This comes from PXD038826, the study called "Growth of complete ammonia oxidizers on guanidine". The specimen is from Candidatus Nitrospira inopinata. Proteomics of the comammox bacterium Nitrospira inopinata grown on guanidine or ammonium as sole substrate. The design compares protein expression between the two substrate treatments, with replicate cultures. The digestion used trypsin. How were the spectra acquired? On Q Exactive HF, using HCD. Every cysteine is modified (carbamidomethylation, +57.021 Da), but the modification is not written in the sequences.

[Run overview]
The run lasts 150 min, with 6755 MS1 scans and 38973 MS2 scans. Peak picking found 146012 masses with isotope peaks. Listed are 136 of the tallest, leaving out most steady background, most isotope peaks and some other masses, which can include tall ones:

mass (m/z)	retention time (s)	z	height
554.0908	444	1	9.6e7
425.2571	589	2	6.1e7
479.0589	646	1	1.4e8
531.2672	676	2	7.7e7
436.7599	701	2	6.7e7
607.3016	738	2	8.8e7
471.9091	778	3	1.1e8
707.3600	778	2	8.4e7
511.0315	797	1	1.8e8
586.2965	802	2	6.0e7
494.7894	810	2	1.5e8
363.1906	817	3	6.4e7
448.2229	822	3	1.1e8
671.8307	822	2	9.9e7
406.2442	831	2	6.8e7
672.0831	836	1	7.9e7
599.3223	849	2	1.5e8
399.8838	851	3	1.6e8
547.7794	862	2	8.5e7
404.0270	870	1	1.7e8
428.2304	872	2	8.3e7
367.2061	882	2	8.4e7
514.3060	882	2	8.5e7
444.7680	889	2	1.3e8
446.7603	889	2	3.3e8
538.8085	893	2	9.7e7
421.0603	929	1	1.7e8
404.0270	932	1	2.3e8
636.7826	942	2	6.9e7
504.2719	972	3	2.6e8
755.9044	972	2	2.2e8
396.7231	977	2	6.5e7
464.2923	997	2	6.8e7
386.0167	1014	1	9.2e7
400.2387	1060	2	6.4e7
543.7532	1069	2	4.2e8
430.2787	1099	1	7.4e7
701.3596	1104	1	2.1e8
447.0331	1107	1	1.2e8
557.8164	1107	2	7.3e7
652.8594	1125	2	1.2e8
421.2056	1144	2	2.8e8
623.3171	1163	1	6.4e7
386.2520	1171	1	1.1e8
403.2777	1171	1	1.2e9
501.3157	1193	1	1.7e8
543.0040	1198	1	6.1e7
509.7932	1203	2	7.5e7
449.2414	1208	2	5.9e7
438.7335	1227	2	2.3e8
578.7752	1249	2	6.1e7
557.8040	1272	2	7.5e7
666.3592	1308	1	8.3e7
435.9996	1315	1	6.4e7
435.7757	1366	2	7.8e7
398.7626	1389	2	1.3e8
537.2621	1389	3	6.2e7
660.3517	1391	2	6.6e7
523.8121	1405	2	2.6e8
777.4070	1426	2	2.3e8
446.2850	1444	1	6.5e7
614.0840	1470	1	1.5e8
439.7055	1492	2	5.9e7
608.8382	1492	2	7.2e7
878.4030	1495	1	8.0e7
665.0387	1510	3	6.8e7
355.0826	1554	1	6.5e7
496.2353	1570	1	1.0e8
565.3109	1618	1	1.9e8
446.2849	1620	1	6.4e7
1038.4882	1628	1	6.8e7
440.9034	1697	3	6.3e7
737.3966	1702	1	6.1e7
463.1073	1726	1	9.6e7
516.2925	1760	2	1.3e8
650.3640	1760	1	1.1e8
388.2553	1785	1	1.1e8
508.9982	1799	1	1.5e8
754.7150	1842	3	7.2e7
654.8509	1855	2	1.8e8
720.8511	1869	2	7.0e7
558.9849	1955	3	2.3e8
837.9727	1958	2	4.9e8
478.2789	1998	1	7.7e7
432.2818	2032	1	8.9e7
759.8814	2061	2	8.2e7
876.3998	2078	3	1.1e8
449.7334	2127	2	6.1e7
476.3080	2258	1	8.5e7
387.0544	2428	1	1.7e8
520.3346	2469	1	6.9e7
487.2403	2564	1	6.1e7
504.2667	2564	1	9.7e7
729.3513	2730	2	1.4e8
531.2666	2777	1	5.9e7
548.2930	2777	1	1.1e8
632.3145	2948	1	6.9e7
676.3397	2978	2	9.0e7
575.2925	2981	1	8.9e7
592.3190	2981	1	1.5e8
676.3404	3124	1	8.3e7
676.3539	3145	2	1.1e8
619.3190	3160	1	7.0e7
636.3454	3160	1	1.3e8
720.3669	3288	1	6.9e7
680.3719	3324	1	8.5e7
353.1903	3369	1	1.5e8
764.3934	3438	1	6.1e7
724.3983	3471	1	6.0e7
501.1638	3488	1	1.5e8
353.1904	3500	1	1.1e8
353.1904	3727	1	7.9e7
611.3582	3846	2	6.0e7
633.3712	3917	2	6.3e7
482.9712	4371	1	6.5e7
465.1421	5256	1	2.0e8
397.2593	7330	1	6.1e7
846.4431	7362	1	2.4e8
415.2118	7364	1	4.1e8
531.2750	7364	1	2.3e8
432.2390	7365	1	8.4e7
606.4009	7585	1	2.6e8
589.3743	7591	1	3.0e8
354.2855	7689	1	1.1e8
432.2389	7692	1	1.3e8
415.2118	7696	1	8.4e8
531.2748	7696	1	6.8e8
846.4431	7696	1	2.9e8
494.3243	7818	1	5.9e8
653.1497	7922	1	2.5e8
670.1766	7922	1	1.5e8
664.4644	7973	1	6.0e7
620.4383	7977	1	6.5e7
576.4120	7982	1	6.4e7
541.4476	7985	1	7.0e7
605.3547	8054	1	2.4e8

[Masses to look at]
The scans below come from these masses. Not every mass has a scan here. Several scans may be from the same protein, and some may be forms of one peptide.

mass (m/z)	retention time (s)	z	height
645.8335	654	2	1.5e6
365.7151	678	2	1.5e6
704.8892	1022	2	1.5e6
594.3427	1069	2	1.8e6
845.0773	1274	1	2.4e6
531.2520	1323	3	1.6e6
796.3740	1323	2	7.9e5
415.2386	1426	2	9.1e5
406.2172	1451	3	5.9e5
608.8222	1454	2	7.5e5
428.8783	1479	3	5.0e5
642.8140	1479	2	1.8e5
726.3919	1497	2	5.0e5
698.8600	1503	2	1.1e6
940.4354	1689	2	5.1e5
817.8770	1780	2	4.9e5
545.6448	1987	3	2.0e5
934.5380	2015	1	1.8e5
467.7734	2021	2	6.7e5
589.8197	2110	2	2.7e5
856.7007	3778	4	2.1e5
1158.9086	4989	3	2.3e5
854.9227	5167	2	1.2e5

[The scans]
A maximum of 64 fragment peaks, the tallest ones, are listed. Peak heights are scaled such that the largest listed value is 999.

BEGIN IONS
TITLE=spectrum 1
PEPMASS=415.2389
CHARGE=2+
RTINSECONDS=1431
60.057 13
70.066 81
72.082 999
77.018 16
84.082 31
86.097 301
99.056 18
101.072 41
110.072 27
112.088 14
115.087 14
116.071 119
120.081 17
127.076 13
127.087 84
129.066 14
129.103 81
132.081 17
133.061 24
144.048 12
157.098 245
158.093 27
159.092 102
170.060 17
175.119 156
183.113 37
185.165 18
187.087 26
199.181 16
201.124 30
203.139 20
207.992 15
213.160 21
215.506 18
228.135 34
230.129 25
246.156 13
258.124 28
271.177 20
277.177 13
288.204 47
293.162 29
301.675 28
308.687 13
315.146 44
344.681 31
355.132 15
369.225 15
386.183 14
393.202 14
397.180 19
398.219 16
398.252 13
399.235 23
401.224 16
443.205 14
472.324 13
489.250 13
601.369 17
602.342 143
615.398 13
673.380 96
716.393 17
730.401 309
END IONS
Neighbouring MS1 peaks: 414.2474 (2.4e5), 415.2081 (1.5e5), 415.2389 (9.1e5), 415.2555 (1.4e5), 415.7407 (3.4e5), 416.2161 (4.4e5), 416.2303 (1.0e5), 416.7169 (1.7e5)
Interpretation: VGAWQIR
Assignment confidence: 95%
What each peak is:
175.119	y1
288.204	y2
602.342	y4
301.675	y4^2
673.380	y5
730.401	y6
157.098	b2
228.135	b3
158.093	y1-17
271.177	y2-17
398.252	y3-18
399.235	y3-17
293.162	y4-17^2
129.103	a2
129.066	GA internal
230.129	AW-28 internal
258.124	AW internal
315.146	WQ internal
386.183	AWQ internal
443.205	GAWQ internal
72.082	Imm-V
86.097	Imm-L/I
101.072	Imm-Q
112.088	Imm-R-17
159.092	Imm-W

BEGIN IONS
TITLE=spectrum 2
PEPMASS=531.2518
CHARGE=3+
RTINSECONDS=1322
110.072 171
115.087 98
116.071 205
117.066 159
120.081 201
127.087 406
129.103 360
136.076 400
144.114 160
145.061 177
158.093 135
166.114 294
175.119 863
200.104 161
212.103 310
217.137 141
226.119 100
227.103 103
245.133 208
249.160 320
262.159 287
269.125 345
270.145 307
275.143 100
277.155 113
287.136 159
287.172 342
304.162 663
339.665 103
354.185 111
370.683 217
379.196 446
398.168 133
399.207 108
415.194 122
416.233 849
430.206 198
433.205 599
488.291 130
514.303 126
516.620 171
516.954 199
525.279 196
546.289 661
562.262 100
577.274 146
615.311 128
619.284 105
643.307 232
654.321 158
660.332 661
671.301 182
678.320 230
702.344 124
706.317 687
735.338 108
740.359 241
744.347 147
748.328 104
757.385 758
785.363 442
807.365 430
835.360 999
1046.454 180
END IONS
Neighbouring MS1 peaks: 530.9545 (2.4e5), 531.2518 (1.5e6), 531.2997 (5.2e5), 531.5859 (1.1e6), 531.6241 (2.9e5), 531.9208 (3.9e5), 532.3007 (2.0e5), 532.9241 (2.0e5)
Interpretation: SGERFEEPNLEER
Assignment confidence: 99%
What each peak is:
175.119	y1
304.162	y2
433.205	y3
546.289	y4
660.332	y5
757.385	y6
379.196	y6^2
145.061	b2
430.206	b4
577.274	b5
706.317	b6
835.360	b7
1046.454	b9
158.093	y1-17
287.136	y2-17
415.194	y3-18
643.307	y5-17
740.359	y6-17
370.683	y6-17^2
744.347	y12-17^2
117.066	a2
678.320	a6
807.365	a7
212.103	PN internal
227.103	EP internal
562.262	ERFE internal
120.081	Imm-F

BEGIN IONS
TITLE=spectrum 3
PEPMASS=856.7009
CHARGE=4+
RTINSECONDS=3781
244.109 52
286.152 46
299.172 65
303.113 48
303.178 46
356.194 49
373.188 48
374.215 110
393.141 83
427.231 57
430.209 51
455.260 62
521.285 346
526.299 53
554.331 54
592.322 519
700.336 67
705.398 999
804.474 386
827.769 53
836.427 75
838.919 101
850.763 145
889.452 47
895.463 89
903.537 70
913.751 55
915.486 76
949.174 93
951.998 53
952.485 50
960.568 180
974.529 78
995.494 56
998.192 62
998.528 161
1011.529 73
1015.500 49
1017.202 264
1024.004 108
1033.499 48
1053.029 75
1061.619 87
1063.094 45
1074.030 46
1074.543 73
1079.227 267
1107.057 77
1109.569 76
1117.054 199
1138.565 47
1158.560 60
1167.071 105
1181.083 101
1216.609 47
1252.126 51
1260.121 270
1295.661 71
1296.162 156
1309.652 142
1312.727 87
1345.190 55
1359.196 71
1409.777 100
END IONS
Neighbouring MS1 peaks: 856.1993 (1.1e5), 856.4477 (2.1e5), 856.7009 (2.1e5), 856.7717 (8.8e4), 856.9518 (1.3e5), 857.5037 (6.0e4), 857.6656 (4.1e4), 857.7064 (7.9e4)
Interpretation: SVWGFTGGLDRDNTLRSELQQTGVVLAFAQR at M+2
Assignment confidence: 99%
What each peak is:
303.178	y2
374.215	y3
521.285	y4
592.322	y5
705.398	y6
804.474	y7
903.537	y8
960.568	y9
1061.619	y10
915.486	y25^3
949.174	y26^3
998.192	y27^3
1017.202	y28^3
1079.227	y29^3
373.188	b3
430.209	b4
1053.029	b19^2
1117.054	b20^2
1181.083	b21^2
1260.121	b23^2
1309.652	b24^2
1359.196	b25^2
286.152	y2-17
1158.560	b11-18
244.109	WG internal
998.528	y27^3+i

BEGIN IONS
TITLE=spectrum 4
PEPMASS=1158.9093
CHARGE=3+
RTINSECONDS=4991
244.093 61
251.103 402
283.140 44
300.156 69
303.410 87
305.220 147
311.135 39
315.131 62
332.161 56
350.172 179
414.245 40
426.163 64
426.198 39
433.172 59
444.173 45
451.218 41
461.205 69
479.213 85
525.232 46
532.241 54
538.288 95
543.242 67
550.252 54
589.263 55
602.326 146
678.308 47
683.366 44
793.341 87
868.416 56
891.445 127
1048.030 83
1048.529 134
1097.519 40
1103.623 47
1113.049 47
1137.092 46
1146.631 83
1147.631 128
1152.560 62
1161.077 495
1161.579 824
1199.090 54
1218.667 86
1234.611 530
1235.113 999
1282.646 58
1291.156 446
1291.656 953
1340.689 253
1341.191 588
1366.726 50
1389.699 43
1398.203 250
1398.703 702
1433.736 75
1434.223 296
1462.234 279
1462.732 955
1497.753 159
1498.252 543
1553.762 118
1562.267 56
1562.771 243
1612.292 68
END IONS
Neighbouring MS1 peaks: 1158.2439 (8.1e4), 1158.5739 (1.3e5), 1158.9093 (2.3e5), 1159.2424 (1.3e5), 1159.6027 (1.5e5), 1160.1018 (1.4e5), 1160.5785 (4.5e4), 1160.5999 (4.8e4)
Interpretation: none found

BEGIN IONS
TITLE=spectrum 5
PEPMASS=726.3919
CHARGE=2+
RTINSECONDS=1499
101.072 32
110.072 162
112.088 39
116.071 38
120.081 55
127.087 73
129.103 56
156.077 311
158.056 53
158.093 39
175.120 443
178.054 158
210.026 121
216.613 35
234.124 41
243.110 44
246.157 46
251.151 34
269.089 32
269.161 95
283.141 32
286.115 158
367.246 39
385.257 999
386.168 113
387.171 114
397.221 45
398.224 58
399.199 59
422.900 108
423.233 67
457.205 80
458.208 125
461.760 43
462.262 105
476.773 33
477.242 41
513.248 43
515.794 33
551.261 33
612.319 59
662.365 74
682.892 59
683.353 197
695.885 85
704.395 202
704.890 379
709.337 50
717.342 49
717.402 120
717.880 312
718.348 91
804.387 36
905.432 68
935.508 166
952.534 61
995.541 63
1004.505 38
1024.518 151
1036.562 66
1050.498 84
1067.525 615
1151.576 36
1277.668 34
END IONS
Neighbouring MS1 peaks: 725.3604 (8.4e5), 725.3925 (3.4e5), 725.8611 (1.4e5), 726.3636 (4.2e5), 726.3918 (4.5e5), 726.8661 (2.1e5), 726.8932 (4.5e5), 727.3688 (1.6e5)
Interpretation: [+43.0058]-NQLTPAQRDPLR
Assignment confidence: 85%
What each peak is:
175.120	y1
385.257	y3
952.534	y8
476.773	y8^2
158.056	b1
286.115	b2
399.199	b3
1067.525	b9
1277.668	b11
158.093	y1-17
367.246	y3-18
935.508	y8-17
1036.562	y9-17
269.089	b2-17
1050.498	b9-17
717.880	prec-17^2
101.072	Imm-Q
112.088	Imm-R-17

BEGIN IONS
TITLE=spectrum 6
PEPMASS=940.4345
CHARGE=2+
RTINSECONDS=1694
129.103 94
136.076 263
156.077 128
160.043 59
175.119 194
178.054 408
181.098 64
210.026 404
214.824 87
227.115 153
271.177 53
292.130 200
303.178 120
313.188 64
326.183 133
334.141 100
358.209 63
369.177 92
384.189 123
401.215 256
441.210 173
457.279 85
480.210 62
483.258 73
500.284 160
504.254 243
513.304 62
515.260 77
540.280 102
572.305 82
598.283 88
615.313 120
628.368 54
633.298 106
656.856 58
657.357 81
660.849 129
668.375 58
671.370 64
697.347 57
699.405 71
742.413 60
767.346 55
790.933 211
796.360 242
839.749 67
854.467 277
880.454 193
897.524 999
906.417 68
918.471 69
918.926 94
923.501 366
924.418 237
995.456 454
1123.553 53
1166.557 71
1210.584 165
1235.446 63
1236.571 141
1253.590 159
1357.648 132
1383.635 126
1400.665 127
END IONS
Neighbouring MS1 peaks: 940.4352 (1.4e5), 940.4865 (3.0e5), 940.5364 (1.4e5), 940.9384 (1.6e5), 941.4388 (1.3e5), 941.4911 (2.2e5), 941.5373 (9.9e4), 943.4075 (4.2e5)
Interpretation: TSYQFSK[+43.0058]AQYEGGSQR
Assignment confidence: 90%
What each peak is:
175.119	y1
303.178	y2
504.254	y5
633.298	y6
796.360	y7
924.418	y8
995.456	y9
1166.557	y10
1253.590	y11
1400.665	y12
480.210	b4
906.417	y8-18
1236.571	y11-17
1383.635	y12-17
334.141	b3-18
136.076	Imm-Y

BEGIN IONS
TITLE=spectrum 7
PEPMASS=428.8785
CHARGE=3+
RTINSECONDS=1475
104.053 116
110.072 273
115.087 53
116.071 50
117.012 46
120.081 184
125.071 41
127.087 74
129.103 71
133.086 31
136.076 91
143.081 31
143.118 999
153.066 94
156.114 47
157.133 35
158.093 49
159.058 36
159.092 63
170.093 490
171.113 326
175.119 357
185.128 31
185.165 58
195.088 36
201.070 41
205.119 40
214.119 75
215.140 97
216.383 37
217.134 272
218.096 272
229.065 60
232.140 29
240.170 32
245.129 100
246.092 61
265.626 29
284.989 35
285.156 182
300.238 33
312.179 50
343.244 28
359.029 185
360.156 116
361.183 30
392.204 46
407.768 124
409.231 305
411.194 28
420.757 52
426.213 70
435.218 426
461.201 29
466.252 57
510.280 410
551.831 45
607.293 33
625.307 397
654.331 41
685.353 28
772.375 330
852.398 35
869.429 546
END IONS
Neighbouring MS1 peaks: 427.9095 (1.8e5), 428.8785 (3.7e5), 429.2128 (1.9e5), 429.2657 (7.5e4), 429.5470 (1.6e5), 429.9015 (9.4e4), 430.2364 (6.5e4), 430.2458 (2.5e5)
Interpretation: AVNMPFDTPHR
Assignment confidence: 99%
What each peak is:
175.119	y1
312.179	y2
409.231	y3
205.119	y3^2
510.280	y4
625.307	y5
772.375	y6
869.429	y7
435.218	y7^2
607.293	y10^2
171.113	b2
285.156	b3
158.093	y1-17
392.204	y3-17
852.398	y7-17
426.213	y7-18^2
143.118	a2
214.119	VN internal
217.134	PF-28 internal
218.096	NM-28 internal
245.129	PF internal
246.092	NM internal
360.156	PFD internal
461.201	PFDT internal
104.053	Imm-M
110.072	Imm-H
120.081	Imm-F

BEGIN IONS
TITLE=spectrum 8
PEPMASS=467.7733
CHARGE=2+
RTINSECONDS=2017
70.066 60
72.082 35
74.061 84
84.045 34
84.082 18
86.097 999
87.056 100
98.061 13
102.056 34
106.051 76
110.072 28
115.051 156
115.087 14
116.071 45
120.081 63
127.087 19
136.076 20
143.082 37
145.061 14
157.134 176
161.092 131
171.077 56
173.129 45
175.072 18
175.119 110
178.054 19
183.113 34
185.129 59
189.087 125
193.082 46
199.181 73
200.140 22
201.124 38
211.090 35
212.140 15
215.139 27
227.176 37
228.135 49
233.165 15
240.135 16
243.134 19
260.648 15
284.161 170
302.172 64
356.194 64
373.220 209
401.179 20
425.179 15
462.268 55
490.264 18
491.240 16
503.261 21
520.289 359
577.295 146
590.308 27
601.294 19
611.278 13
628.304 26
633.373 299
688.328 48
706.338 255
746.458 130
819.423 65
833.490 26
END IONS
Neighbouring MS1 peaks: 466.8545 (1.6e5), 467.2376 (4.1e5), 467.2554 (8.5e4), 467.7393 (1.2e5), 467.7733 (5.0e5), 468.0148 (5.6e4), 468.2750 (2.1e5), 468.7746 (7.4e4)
Interpretation: TSLLFPTR
Assignment confidence: 99%
What each peak is:
175.119	y1
373.220	y3
520.289	y4
260.648	y4^2
633.373	y5
746.458	y6
833.490	y7
189.087	b2
302.172	b3
356.194	y3-17
503.261	y4-17
171.077	b2-18
284.161	b3-18
74.061	a1
161.092	a2
173.129	SL-28 internal
183.113	SL-18 internal
199.181	LL-28 internal
201.124	SL internal
227.176	LL internal
70.066	Imm-P
86.097	Imm-L/I
120.081	Imm-F

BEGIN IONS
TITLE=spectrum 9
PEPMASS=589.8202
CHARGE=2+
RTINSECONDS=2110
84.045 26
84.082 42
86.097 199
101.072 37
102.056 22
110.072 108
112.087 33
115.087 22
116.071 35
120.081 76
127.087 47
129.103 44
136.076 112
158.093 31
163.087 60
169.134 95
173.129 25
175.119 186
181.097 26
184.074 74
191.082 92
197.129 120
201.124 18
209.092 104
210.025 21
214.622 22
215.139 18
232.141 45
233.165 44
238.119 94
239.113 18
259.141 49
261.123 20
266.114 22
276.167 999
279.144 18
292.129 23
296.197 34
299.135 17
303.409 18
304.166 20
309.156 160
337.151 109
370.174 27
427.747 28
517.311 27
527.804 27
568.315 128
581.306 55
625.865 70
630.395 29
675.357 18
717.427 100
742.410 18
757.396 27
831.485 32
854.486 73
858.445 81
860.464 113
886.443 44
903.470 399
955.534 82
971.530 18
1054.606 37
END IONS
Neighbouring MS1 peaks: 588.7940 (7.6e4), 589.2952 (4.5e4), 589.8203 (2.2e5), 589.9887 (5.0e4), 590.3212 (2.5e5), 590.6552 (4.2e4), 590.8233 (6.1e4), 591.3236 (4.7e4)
Interpretation: [+43.0058]-FITNRIDTR
Assignment confidence: 90%
What each peak is:
175.119	y1
276.167	y2
191.082	b1
304.166	b2
675.357	b5
903.470	b7
158.093	y1-17
259.141	y2-17
757.396	y6-17
858.445	y7-17
971.530	y8-17
886.443	b7-17
163.087	a1
581.306	prec-17^2
197.129	IT-18 internal
215.139	IT internal
86.097	Imm-L/I
112.087	Imm-R-17
120.081	Imm-F

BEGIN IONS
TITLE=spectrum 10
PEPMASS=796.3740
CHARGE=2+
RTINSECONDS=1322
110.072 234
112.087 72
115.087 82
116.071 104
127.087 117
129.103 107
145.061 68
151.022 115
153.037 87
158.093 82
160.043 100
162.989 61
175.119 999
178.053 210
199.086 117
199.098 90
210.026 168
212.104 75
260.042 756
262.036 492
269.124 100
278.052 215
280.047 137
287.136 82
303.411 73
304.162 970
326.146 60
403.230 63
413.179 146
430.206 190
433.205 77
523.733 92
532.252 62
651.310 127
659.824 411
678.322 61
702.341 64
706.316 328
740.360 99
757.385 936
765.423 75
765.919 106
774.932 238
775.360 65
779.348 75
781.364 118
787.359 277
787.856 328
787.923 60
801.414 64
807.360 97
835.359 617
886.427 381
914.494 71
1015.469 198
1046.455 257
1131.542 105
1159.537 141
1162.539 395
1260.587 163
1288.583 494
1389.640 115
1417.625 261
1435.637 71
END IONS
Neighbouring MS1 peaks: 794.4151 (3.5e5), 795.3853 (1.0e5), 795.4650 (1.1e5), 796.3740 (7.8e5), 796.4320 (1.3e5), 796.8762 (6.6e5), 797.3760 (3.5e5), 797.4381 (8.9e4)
The same neutral mass as scan 2, in a different charge state and at about the same time. Shared peaks include that scan's b4, b6, b7, b9, y1, y2, y3 and y6.
Interpretation: SGERFEEPNLEER
Assignment confidence: 99%
What each peak is:
175.119	y1
304.162	y2
433.205	y3
757.385	y6
886.427	y7
1015.469	y8
1162.539	y9
659.824	y10^2
145.061	b2
430.206	b4
706.316	b6
835.359	b7
1046.455	b9
523.733	b9^2
1159.537	b10
1288.583	b11
1417.625	b12
158.093	y1-17
287.136	y2-17
740.360	y6-17
651.310	y10-17^2
413.179	b4-17
678.322	a6
807.360	a7
1131.542	a10
1260.587	a11
787.856	prec-17^2
212.104	PN internal
112.087	Imm-R-17

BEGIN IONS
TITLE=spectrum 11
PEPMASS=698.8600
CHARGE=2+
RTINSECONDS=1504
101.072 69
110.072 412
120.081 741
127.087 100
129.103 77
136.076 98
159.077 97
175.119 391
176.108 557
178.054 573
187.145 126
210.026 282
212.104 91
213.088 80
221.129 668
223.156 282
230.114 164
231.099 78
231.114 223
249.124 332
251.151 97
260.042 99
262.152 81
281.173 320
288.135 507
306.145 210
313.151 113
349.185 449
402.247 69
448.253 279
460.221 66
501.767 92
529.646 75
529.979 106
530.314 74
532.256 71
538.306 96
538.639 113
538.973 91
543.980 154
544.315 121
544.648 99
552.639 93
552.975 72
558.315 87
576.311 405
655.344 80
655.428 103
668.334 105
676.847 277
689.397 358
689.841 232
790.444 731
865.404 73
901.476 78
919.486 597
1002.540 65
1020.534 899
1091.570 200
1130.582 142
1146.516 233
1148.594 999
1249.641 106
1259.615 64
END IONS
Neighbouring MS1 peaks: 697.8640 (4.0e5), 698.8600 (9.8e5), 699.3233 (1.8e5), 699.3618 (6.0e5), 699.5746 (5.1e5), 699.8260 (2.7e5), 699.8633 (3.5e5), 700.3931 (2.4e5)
Interpretation: FTGATETLQVSSR
Assignment confidence: 99%
What each peak is:
175.119	y1
262.152	y2
349.185	y3
448.253	y4
576.311	y5
689.397	y6
790.444	y7
919.486	y8
1020.534	y9
1091.570	y10
1148.594	y11
1249.641	y12
249.124	b2
306.145	b3
901.476	y8-18
501.767	y9-18^2
1130.582	y11-18
231.114	b2-18
288.135	b3-18
460.221	b5-18
221.129	a2
159.077	TG internal
212.104	TGA-18 internal
213.088	TE-18 internal
230.114	TGA internal
231.099	TE internal
101.072	Imm-Q
120.081	Imm-F

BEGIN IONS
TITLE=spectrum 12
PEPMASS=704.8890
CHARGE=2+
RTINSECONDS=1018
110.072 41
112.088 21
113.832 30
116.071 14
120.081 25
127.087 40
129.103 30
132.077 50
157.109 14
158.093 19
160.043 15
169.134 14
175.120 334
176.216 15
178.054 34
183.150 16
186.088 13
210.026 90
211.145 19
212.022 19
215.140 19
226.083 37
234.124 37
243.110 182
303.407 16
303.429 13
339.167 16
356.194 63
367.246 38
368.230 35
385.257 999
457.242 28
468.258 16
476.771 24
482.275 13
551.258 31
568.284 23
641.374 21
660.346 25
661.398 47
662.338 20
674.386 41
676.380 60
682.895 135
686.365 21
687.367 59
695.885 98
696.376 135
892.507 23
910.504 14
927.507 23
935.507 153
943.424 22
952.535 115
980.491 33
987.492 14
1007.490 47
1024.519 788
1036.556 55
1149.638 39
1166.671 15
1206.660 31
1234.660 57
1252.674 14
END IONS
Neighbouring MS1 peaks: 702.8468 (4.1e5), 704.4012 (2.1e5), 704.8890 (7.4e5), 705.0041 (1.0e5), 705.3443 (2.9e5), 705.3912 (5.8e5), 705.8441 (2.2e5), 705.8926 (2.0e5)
Compared with scan 5, this peptide measures about 43.01 Da lighter. Recurring here: scan 5's y1, y3, y8 and y8^2. Moved by the same mass: scan 5's b2 to 243.110, b3 to 356.194, b9 to 1024.519, b11 to 1234.660.
Interpretation: NQLTPAQRDPLR
Assignment confidence: 90%
What each peak is:
175.120	y1
385.257	y3
952.535	y8
476.771	y8^2
1166.671	y10
243.110	b2
356.194	b3
457.242	b4
1024.519	b9
1234.660	b11
157.109	y1-18
158.093	y1-17
367.246	y3-18
368.230	y3-17
482.275	y4-18
935.507	y8-17
468.258	y8-17^2
1036.556	y9-17
1149.638	y10-17
226.083	b2-17
339.167	b3-17
1007.490	b9-17
1206.660	a11
695.885	prec-18^2
696.376	prec-17^2
183.150	PL-28 internal
211.145	PL internal
215.140	LT internal
568.284	PAQRD internal
112.088	Imm-R-17

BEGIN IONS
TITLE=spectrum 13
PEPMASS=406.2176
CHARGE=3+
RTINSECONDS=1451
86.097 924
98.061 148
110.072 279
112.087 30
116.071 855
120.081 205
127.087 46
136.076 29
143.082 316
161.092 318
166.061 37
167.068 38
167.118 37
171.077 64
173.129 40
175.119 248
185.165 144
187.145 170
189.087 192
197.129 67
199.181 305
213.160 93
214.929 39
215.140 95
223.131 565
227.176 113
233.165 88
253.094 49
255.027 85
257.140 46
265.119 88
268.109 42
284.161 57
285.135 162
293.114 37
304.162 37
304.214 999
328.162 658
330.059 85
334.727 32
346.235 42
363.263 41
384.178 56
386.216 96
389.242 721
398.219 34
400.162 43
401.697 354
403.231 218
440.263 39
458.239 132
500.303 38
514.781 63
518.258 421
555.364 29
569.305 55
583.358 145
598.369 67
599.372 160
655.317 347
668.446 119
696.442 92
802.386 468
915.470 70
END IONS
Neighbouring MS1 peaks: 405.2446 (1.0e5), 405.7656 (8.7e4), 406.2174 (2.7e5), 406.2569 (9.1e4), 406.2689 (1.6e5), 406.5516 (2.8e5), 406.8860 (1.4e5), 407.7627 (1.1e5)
Interpretation: STLIFHDVER
Assignment confidence: 99%
What each peak is:
175.119	y1
304.162	y2
403.231	y3
518.258	y4
655.317	y5
328.162	y5^2
802.386	y6
401.697	y6^2
915.470	y7
458.239	y7^2
514.781	y8^2
189.087	b2
171.077	b2-18
284.161	b3-18
161.092	a2
187.145	TL-28 internal
197.129	TL-18 internal
199.181	LI-28 internal
215.140	TL internal
227.176	LI internal
253.094	HD internal
257.140	FH-28 internal
285.135	FH internal
398.219	IFH internal
400.162	FHD internal
86.097	Imm-L/I
110.072	Imm-H
112.087	Imm-R-17
120.081	Imm-F

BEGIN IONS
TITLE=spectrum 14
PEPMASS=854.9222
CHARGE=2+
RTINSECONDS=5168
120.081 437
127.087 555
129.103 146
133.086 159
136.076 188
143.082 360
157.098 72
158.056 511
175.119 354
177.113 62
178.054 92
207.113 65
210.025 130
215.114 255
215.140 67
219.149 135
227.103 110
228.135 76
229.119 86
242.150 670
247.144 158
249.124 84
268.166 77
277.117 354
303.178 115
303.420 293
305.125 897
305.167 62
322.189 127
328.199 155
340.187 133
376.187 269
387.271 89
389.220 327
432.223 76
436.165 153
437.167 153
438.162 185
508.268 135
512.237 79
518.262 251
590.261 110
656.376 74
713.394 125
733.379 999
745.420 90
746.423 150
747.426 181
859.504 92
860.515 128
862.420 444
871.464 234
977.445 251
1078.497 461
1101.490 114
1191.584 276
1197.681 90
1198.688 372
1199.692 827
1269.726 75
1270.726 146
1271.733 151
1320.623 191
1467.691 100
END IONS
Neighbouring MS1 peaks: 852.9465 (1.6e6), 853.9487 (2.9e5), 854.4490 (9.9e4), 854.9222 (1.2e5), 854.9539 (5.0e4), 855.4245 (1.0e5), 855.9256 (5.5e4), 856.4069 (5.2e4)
Interpretation: [+43.0058]-VVFELTDEPGAWFR
Assignment confidence: 90%
What each peak is:
175.119	y1
322.189	y2
508.268	y3
733.379	y6
862.420	y7
977.445	y8
1078.497	y9
1191.584	y10
1320.623	y11
1467.691	y12
143.082	b1
242.150	b2
389.220	b3
518.262	b4
376.187	VFE internal
120.081	Imm-F

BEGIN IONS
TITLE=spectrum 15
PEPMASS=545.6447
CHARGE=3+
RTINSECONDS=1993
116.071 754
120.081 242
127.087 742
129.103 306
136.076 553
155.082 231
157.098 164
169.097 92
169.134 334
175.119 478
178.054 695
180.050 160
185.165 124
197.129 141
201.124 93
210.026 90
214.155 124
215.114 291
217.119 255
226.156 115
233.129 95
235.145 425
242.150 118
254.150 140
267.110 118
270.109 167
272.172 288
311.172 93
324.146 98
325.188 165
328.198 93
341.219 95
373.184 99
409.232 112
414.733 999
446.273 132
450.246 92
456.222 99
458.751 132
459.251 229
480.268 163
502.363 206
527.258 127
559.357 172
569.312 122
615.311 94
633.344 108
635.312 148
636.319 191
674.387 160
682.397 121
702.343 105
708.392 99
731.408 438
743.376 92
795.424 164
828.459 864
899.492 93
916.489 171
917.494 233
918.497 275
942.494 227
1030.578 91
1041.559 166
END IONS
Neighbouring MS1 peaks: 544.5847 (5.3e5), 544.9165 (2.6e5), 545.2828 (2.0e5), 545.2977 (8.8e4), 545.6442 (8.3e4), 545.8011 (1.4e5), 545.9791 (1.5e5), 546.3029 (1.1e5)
Interpretation: VGPVQIVFSGK[+43.0058]AHPR
Assignment confidence: 90%
What each peak is:
175.119	y1
272.172	y2
409.232	y3
480.268	y4
708.392	y6
795.424	y7
942.494	y8
1041.559	y9
157.098	b2
254.150	b3
569.312	y10-17^2
633.344	y11-17^2
731.408	y13-17^2
129.103	a2
226.156	a3
325.188	PVQ internal
341.219	VQI internal
120.081	Imm-F

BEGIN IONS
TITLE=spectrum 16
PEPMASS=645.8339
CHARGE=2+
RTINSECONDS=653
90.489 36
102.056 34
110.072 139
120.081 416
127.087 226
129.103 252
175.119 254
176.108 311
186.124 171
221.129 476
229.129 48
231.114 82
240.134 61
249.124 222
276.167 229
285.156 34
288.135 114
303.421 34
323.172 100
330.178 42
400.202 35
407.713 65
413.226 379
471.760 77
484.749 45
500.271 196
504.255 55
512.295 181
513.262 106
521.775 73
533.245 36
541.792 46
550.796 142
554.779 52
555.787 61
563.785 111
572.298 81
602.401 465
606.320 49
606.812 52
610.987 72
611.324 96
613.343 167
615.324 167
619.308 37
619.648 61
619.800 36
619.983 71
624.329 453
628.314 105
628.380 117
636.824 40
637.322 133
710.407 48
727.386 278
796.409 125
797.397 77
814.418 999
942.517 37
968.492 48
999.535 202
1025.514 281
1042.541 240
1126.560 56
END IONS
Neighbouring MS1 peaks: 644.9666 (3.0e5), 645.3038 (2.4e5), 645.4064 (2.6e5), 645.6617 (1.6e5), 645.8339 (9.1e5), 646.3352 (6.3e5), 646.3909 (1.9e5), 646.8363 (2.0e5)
Interpretation: unknown

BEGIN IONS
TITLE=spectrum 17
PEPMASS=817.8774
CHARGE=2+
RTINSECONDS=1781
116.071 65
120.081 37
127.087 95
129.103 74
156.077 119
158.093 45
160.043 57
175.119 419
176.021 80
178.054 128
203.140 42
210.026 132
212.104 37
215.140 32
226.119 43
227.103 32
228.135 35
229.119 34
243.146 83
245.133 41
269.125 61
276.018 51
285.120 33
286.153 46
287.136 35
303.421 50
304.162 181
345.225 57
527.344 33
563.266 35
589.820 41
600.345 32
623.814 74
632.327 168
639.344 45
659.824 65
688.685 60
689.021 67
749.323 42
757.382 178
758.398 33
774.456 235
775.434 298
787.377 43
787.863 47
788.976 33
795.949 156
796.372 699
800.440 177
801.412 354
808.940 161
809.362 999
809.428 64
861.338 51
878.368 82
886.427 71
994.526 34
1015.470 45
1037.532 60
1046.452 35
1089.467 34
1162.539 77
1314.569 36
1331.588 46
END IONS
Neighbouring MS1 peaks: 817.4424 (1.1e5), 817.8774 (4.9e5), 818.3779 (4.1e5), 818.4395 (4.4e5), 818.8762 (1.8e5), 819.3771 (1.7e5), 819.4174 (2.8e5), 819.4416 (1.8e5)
Relative to scan 2, the neutral mass is about 43.01 Da heavier. The peaks in common include that scan's y1, y2 and y6. Moved by the same mass: that scan's b6 to 749.323, b7 to 878.368, b9 to 1089.467.
Interpretation: [+43.0058]-SGERFEEPNLEER
Assignment confidence: 75%
What each peak is:
175.119	y1
304.162	y2
757.382	y6
886.427	y7
1015.470	y8
1162.539	y9
659.824	y10^2
749.323	b6
878.368	b7
1089.467	b9
1331.588	b11
158.093	y1-17
286.153	y2-18
287.136	y2-17
861.338	b7-17
1314.569	b11-17
809.362	prec-17^2
120.081	Imm-F

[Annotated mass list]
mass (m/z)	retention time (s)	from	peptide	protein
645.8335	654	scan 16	no label	-
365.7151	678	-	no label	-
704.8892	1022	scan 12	NQLTPAQRDPLR	Surface antigen protein (A0A0S4KW06)
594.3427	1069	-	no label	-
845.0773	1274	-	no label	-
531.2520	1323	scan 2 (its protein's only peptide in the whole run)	SGERFEEPNLEER	efp (rests on one peptide)
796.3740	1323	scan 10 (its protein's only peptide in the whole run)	SGERFEEPNLEER	efp (rests on one peptide)
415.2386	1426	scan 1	VGAWQIR	glgP
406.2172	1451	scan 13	STLIFHDVER	glgP
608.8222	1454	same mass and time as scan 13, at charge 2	STLIFHDVER	glgP
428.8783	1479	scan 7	AVNMPFDTPHR	Surface antigen protein (A0A0S4KW06)
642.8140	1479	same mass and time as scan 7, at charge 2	AVNMPFDTPHR	Surface antigen protein (A0A0S4KW06)
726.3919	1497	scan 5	[+43.0058]-NQLTPAQRDPLR	Surface antigen protein (A0A0S4KW06)
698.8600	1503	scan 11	FTGATETLQVSSR	Uncharacterized protein (A0A0S4KQC8)
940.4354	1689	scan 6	TSYQFSK[+43.0058]AQYEGGSQR	Uncharacterized protein (A0A0S4KQC8)
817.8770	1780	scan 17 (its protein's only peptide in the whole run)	[+43.0058]-SGERFEEPNLEER (uncertain)	efp, if the peptide is right (rests on one peptide)
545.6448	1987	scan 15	VGPVQIVFSGK[+43.0058]AHPR	glgP
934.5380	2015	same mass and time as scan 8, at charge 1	TSLLFPTR	Surface antigen protein (A0A0S4KW06)
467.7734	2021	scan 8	TSLLFPTR	Surface antigen protein (A0A0S4KW06)
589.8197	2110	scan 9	[+43.0058]-FITNRIDTR	Uncharacterized protein (A0A0S4KQC8)
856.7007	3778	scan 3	SVWGFTGGLDRDNTLRSELQQTGVVLAFAQR at M+2	Uncharacterized protein (A0A0S4KQC8)
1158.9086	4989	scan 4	no label	-
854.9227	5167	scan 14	[+43.0058]-VVFELTDEPGAWFR	Surface antigen protein (A0A0S4KW06)

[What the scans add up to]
- Scans 1, 13 and 15: 3 peptides of Alpha-glucan phosphorylase (glgP, A0A0S4KMM3, Candidatus Nitrospira). These scans cover residues 108-114, 382-391 and 399-413 of its 583 residues.
- Scans 3, 6, 9 and 11: 4 peptides of Uncharacterized protein (NITINOP_0408, A0A0S4KQC8, Candidatus Nitrospira). These scans cover residues 67-79, 111-141, 162-177 and 248-256 of its 402 residues.
- Scans 5, 7, 8, 12 and 14: 4 peptides of Surface antigen protein (NITINOP_2609, A0A0S4KW06, Candidatus Nitrospira). These scans cover residues 40-53, 87-105 and 599-610 of its 610 residues.